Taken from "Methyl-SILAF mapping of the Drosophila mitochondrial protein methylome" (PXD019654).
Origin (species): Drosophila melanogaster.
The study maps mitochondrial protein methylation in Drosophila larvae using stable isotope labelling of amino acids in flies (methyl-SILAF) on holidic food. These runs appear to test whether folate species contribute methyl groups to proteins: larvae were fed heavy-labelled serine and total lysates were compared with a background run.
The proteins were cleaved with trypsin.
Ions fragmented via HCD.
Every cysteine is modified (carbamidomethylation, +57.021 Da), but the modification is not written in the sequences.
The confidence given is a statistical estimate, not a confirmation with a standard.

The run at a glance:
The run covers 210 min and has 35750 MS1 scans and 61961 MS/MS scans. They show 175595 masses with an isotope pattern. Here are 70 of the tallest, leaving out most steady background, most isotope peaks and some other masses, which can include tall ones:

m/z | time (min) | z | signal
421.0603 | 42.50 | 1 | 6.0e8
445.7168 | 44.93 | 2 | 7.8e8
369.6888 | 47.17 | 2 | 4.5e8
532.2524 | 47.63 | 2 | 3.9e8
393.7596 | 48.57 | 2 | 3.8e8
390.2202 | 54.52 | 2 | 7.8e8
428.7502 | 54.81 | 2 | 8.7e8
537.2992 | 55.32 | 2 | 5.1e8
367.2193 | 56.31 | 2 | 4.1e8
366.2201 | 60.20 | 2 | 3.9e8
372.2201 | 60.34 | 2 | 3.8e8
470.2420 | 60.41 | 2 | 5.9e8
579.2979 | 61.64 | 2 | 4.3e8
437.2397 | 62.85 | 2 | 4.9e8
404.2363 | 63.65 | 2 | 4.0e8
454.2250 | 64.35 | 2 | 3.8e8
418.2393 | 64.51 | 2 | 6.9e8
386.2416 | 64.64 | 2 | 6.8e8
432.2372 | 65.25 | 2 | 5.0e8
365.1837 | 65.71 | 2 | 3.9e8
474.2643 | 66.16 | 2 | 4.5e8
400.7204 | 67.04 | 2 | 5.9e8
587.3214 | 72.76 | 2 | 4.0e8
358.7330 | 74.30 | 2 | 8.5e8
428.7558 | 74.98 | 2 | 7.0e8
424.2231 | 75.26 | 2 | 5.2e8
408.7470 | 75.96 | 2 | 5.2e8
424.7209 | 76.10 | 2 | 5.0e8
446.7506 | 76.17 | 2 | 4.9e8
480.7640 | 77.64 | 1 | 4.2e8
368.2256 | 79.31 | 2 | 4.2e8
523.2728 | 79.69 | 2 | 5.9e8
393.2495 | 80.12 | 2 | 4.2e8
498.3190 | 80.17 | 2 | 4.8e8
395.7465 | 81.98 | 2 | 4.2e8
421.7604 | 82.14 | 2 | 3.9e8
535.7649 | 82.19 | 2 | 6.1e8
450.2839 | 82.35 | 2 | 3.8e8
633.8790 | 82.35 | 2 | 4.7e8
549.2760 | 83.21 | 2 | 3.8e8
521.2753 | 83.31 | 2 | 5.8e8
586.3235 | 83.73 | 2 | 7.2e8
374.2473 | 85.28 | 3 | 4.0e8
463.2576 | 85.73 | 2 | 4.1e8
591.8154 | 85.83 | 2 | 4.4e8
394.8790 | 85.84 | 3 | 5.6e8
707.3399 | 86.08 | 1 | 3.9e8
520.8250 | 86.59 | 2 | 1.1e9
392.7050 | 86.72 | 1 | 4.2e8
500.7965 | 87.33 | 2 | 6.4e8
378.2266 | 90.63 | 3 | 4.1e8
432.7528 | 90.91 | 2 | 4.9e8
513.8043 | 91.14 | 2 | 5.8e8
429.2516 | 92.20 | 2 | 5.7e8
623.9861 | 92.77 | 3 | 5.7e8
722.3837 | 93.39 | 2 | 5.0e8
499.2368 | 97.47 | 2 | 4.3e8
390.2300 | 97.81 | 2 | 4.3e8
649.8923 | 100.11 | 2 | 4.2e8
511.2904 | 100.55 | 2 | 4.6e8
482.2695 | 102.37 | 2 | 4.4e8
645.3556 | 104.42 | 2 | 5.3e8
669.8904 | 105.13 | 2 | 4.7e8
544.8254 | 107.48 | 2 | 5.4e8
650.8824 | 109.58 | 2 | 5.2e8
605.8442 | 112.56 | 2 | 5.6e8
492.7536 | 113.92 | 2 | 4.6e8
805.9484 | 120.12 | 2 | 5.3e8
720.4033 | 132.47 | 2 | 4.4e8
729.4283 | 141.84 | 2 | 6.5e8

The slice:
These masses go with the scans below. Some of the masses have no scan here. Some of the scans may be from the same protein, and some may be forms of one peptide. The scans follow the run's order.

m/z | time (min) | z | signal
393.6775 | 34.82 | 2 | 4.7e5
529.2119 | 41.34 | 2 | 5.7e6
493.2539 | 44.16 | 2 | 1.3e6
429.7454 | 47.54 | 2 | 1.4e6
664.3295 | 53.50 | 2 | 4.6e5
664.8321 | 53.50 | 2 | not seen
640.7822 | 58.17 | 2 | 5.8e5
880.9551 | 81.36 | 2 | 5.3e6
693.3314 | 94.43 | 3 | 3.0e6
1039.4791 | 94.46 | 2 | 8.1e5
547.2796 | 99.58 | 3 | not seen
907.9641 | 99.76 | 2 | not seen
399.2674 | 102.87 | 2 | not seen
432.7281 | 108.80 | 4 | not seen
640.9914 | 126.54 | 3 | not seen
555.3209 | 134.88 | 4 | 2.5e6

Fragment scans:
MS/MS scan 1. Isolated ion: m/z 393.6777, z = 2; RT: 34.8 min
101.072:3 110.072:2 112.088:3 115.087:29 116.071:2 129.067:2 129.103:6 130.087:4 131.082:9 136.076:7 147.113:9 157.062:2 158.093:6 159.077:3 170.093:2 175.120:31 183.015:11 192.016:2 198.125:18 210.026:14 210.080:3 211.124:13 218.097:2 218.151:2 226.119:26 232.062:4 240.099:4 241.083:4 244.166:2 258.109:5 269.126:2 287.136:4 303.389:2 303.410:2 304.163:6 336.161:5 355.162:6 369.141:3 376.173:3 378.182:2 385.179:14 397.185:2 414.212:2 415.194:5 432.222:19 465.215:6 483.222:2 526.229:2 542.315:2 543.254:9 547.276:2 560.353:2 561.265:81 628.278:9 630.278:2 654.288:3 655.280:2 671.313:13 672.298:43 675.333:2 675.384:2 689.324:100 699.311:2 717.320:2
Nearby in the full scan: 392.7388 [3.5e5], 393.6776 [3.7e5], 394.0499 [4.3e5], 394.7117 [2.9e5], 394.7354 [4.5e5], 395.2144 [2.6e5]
Identified fragments: 129.103 is y1-H2O; 130.087 is y1-NH3; 131.082 is a2; 136.076 is Imm-Y; 147.113 is y1; 159.077 is b2; 218.151 is y2; 378.182 is y3; 465.215 is y4; 628.278 is y5; 699.311 is y6
ID: SAYSCAK (90%)

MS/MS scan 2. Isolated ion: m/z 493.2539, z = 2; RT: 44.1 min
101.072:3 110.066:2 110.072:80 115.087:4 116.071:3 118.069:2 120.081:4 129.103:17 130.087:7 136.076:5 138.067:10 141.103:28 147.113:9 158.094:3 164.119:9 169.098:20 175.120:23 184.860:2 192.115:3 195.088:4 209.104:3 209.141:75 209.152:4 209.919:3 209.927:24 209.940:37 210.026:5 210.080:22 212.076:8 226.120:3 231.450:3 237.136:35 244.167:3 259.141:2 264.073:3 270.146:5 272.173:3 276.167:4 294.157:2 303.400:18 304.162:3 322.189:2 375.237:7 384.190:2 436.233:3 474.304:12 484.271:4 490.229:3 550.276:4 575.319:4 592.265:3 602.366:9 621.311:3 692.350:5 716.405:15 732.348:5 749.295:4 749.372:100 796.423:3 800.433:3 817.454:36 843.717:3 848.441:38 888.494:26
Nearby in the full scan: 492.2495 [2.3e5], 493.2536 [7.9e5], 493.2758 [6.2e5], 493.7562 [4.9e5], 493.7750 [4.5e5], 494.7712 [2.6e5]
Identified fragments: 110.072 is Imm-H; 120.081 is Imm-F; 158.094 is y1-NH3; 175.120 is y1; 209.141 is a2; 237.136 is b2; 294.157 is b3; 322.189 is y2; 436.233 is b5; 550.276 is b6; 621.311 is y5; 692.350 is y6; 732.348 is y7-NH3; 749.372 is y7; 848.441 is y8
ID: HVGAANNFR (99%)

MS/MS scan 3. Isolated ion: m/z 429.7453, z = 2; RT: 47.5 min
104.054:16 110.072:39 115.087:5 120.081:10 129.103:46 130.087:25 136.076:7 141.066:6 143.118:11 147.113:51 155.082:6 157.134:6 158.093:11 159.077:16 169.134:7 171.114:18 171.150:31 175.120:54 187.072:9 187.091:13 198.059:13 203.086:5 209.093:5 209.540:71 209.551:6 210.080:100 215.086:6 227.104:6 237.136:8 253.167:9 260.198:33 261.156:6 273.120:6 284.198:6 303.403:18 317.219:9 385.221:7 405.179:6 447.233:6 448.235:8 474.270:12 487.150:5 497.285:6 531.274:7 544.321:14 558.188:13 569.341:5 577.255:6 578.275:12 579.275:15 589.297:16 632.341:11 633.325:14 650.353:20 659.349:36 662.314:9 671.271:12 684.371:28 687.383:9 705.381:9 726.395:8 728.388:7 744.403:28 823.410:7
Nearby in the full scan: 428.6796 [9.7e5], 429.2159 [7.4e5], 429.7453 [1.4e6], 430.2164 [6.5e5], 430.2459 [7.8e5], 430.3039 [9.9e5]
Identified fragments: 158.093 is y1-NH3; 175.120 is y1; 253.167 is b2-NH3; 273.120 is y2-NH3; 385.221 is b3; 474.270 is y4; 569.341 is b5; 589.297 is y5; 684.371 is b6
ID: LRDLADR (50%); something else (50%)

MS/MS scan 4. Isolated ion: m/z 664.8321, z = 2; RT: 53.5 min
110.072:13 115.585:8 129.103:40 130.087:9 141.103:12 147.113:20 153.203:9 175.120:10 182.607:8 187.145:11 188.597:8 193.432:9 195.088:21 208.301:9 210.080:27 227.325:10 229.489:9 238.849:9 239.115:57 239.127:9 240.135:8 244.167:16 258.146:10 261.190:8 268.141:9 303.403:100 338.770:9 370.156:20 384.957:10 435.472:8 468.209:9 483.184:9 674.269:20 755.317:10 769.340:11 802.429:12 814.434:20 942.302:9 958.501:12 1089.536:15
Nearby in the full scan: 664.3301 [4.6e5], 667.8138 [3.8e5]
Identified fragments: 110.072 is Imm-H; 129.103 is y1-H2O; 130.087 is y1-NH3; 147.113 is y1; 239.115 is b2; 370.156 is b3; 755.317 is b7; 958.501 is y10; 1089.536 is y11
ID: THMQADALGANAK at M+1 (80%); something else (20%)

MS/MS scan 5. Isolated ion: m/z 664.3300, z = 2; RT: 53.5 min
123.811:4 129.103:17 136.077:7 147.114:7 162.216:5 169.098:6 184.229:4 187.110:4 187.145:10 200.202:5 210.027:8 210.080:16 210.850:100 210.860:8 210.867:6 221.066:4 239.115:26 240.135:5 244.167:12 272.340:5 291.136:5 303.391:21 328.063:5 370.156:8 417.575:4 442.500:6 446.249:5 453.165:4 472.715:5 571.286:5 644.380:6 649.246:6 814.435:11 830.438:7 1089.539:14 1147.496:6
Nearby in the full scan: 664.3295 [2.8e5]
Identified fragments: 129.103 is y1-H2O; 147.114 is y1; 239.115 is b2; 370.156 is b3; 644.380 is y7; 830.438 is y9; 1089.539 is y11
ID: THMQADALGANAK (90%)

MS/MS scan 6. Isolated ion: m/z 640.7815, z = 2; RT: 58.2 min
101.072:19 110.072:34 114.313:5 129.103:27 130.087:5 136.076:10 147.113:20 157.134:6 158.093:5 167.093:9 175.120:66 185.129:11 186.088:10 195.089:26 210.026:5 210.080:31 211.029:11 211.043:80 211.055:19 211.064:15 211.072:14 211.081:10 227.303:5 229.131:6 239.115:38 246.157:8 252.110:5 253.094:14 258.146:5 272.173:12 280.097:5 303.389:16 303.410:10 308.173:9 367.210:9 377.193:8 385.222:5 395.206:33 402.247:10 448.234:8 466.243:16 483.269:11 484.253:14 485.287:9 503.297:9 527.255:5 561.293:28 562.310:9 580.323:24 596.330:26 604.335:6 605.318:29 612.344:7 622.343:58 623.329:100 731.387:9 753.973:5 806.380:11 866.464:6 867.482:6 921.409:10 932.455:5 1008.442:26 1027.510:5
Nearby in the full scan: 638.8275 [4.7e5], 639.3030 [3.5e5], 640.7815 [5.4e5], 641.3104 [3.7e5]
Identified fragments: 101.072 is Imm-Q; 158.093 is y1-NH3; 175.120 is y1; 272.173 is y2; 806.380 is y7; 921.409 is y8; 1008.442 is y9
ID: GSQSDSSSSWPR (90%)

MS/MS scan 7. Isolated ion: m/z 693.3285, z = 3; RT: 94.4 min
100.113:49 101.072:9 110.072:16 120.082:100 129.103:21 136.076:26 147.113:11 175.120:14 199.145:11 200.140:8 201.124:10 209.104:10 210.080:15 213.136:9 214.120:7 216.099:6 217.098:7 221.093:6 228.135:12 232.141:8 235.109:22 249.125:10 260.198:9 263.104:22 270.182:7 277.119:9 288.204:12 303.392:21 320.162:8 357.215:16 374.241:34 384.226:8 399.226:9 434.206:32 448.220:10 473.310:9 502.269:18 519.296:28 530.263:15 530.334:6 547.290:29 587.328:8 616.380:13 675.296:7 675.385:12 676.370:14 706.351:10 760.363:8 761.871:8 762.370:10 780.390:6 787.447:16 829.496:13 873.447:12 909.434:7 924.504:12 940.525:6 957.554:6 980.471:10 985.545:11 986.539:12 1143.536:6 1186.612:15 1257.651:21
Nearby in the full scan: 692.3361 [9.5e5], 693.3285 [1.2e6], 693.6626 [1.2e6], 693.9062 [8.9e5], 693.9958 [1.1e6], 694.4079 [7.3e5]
Identified fragments: 101.072 is Imm-Q; 110.072 is Imm-H; 120.082 is Imm-F; 175.120 is y1; 232.141 is y2; 235.109 is a2; 263.104 is b2; 587.328 is y5; 706.351 is y12(2+); 761.871 is y13-NH3(2+); 762.370 is y13-NH3(2+)+i; 787.447 is y7; 924.504 is y8
ID: FDFEQTEEQHSINQIGR (90%)

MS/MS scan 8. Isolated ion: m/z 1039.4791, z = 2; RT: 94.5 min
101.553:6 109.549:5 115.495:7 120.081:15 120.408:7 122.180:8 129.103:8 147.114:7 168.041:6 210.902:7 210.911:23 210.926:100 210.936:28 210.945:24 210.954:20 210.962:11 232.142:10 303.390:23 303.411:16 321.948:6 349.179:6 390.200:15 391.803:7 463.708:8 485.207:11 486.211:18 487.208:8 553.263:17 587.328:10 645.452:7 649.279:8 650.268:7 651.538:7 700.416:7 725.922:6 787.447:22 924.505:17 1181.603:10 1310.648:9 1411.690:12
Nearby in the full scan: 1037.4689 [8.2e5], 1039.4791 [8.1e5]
The same neutral mass as scan 7, at another charge and at about the same time. Shared peaks include scan 7's y2, y5, y7 and y8.
Identified fragments: 120.081 is Imm-F; 232.142 is y2; 587.328 is y5; 700.416 is y6; 787.447 is y7; 924.505 is y8; 1181.603 is y10; 1310.648 is y11; 1411.690 is y12
ID: FDFEQTEEQHSINQIGR (90%)

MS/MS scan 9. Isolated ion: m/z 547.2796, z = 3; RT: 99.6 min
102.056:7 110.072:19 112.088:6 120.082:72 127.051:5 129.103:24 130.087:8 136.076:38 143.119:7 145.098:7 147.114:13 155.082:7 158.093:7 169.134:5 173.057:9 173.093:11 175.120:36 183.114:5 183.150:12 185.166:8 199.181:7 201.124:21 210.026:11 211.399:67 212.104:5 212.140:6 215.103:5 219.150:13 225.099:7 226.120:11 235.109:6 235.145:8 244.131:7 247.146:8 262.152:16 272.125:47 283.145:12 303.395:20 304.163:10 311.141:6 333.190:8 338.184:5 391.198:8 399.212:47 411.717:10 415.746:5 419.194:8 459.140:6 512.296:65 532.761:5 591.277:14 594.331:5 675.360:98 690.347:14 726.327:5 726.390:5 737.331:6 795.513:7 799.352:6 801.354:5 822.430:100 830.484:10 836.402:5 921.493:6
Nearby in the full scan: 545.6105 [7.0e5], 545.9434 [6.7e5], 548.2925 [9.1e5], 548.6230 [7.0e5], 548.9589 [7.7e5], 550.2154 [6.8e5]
Identified fragments: 102.056 is Imm-E; 112.088 is Imm-R-NH3; 136.076 is Imm-Y; 158.093 is y1-NH3; 175.120 is y1; 333.190 is y3; 591.277 is y5; 690.347 is y6; 737.331 is b6; 836.402 is b7
ID: KCDGYLVIVEEGTR at M+1 (85%); something else (15%)

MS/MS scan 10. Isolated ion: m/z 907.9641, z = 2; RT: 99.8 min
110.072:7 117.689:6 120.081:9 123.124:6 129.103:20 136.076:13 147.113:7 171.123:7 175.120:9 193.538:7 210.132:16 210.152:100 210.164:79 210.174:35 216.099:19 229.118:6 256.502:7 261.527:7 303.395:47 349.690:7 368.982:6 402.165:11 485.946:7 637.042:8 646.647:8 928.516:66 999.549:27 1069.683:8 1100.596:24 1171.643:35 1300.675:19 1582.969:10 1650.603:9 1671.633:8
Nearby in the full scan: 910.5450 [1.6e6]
Identified fragments: 175.120 is y1; 216.099 is b2; 402.165 is b4; 928.516 is y8; 999.549 is y9; 1100.596 is y10; 1171.643 is y11; 1300.675 is y12
ID: SQADLEATAPTVEEVVR (99%)

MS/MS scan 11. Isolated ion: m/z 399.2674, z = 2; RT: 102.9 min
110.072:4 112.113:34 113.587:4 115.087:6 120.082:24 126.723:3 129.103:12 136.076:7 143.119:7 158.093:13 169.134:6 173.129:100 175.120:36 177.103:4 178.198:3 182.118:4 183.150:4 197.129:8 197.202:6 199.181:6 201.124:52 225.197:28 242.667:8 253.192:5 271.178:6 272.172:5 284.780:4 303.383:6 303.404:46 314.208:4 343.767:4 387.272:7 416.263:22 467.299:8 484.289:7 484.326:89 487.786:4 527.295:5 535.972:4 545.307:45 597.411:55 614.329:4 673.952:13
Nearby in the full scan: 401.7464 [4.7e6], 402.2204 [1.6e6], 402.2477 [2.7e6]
Identified fragments: 158.093 is y1-NH3; 169.134 is int. PV-CO; 173.129 is a2; 175.120 is y1; 197.129 is int. PV; 201.124 is b2; 242.667 is y4(2+); 271.178 is y2-NH3; 314.208 is b3; 387.272 is y3; 467.299 is y4-NH3; 484.326 is y4; 597.411 is y5
ID: SILPVLR (90%)

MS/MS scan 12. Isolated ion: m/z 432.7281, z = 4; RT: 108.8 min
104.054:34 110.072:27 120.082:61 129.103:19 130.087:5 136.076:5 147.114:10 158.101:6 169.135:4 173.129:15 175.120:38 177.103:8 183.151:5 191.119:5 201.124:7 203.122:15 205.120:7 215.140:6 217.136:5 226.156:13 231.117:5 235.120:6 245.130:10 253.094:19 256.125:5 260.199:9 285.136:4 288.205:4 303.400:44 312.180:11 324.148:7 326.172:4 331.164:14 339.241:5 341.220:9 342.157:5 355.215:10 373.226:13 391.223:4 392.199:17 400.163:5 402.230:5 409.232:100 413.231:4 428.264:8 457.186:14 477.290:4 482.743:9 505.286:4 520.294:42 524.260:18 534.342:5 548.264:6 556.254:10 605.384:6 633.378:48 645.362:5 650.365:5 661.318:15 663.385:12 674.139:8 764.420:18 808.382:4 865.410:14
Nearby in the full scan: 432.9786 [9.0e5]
Identified fragments: 104.054 is Imm-M; 110.072 is Imm-H; 120.082 is Imm-F; 175.120 is y1; 203.122 is int. MV-CO; 205.120 is y3(2+); 217.136 is int. PF-CO; 226.156 is b2; 231.117 is int. MV; 235.120 is int. PH; 245.130 is int. PF; 253.094 is int. HD; 285.136 is int. FH; 312.180 is y2; 331.164 is y5(2+); 342.157 is int. GFH; 355.215 is b3-H2O; 373.226 is b3; 391.223 is y3-H2O; 392.199 is int. PFF; 400.163 is int. FHD; 409.232 is y3; 457.186 is int. GFHD; 482.743 is y8(2+); 505.286 is int. PFFL; 520.294 is b4; 524.260 is y4; 548.264 is y9(2+); 605.384 is a5; 633.378 is b5; 661.318 is y5; 764.420 is b6; 808.382 is y6; 865.410 is y7
ID: KPFFLMVGFHDPHR (99%)

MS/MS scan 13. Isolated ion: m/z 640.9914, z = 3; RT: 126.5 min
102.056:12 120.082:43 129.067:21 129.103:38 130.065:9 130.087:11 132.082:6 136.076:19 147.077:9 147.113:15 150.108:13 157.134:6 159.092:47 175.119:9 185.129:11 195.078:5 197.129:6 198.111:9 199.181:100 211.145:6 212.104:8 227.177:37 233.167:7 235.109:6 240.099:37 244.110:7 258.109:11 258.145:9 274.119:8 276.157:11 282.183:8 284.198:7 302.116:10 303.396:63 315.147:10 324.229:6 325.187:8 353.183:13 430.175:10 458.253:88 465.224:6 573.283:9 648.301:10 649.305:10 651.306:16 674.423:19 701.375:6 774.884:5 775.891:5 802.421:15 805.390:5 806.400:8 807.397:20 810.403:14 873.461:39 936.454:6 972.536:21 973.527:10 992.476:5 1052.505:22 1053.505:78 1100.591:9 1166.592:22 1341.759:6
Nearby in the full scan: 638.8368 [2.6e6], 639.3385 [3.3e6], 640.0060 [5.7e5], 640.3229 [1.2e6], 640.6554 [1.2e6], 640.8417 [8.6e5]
Identified fragments: 102.056 is a1; 120.082 is Imm-F; 159.092 is Imm-W; 175.119 is y1; 240.099 is b2-H2O; 258.109 is b2; 353.183 is b3-H2O; 430.175 is int. DWQ; 458.253 is y3; 573.283 is y4; 701.375 is y5; 774.884 is y12(2+); 802.421 is y6; 873.461 is y7; 972.536 is y8; 1100.591 is y9
ID: EQLFDWQVATKDPWR at M+2 (99%)

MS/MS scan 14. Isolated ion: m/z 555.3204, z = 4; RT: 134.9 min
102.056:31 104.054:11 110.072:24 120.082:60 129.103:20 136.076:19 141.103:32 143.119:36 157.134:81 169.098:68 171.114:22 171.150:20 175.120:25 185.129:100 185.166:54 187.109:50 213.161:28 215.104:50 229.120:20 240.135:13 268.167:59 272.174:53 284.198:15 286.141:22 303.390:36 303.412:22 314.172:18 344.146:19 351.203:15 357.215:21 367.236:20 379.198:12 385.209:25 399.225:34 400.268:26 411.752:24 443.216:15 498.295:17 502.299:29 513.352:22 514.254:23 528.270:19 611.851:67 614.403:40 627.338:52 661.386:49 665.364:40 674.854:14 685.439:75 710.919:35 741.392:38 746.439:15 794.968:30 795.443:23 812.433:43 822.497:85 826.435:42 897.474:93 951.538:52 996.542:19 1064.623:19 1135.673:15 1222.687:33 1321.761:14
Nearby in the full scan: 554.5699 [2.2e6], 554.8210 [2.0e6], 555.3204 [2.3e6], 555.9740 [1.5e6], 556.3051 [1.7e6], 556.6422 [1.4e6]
Identified fragments: 102.056 is Imm-E; 110.072 is Imm-H; 141.103 is int. PA-CO; 143.119 is int. AV-CO; 157.134 is a2; 169.098 is int. PA; 171.114 is int. AV; 175.120 is y1; 185.129 is b2; 187.109 is int. VS; 215.104 is int. VD; 229.120 is int. VE; 268.167 is int. PAV; 272.174 is y2; 284.198 is b3; 286.141 is int. AVD; 314.172 is int. VDV; 344.146 is int. DVE; 357.215 is int. AVVS; 367.236 is int. PAVV; 385.209 is int. AVDV; 399.225 is b4; 400.268 is y3; 411.752 is y7(2+); 443.216 is int. VDVE; 498.295 is b5; 513.352 is y4; 611.851 is y11(2+); 614.403 is y5; 627.338 is b6; 661.386 is y12(2+); 685.439 is y6; 710.919 is y13(2+); 746.439 is y14(2+); 794.968 is y15(2+); 822.497 is y7; 951.538 is y8; 1064.623 is y9; 1135.673 is y10; 1222.687 is y11; 1321.761 is y12
ID: IAVDVEPAVVSALEHATLKPR at M+3 (99%)

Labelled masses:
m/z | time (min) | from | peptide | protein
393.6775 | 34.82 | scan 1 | SAYSCAK | RE01590p (Q9VL60)
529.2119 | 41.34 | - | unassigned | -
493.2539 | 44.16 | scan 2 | HVGAANNFR | Sgsh
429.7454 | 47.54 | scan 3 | LRDLADR (uncertain) | RE01590p (Q9VL60), if the peptide is right
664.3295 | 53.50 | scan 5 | THMQADALGANAK | GH13054p (Q9VKZ5)
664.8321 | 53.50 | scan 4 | THMQADALGANAK at M+1 (uncertain) | GH13054p (Q9VKZ5), if the peptide is right
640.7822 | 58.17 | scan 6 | GSQSDSSSSWPR | RE01590p (Q9VL60)
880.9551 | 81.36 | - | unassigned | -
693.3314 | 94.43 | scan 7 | FDFEQTEEQHSINQIGR | Sgsh
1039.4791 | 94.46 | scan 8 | FDFEQTEEQHSINQIGR | Sgsh
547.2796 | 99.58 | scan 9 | KCDGYLVIVEEGTR at M+1 | RE01590p (Q9VL60)
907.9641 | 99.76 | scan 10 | SQADLEATAPTVEEVVR | GH13054p (Q9VKZ5)
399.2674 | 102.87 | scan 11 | SILPVLR | Sgsh
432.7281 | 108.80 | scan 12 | KPFFLMVGFHDPHR | Sgsh
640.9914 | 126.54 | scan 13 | EQLFDWQVATKDPWR at M+2 | Sgsh
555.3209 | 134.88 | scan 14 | IAVDVEPAVVSALEHATLKPR at M+3 | RE01590p (Q9VL60)

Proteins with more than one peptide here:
- Scans 1, 6, 9 and 14: 4 peptides of RE01590p (Dmel\CG13126, Q9VL60). These scans cover residues 23-43, 290-303, 379-390 and 426-432 of its 463 residues. Scan 3 may belong here too.
- Scans 2, 7, 8, 11, 12 and 13: 5 peptides of N-sulfoglucosamine sulfohydrolase (Sgsh, Q9VE24). These scans cover residues 126-151, 172-185, 343-349 and 465-479 of its 524 residues.
- Scans 5 and 10: 2 peptides of GH13054p (Dmel\CG4995, Q9VKZ5). These scans cover residues 251-263 and 337-353 of its 399 residues. Scan 4 may belong here too.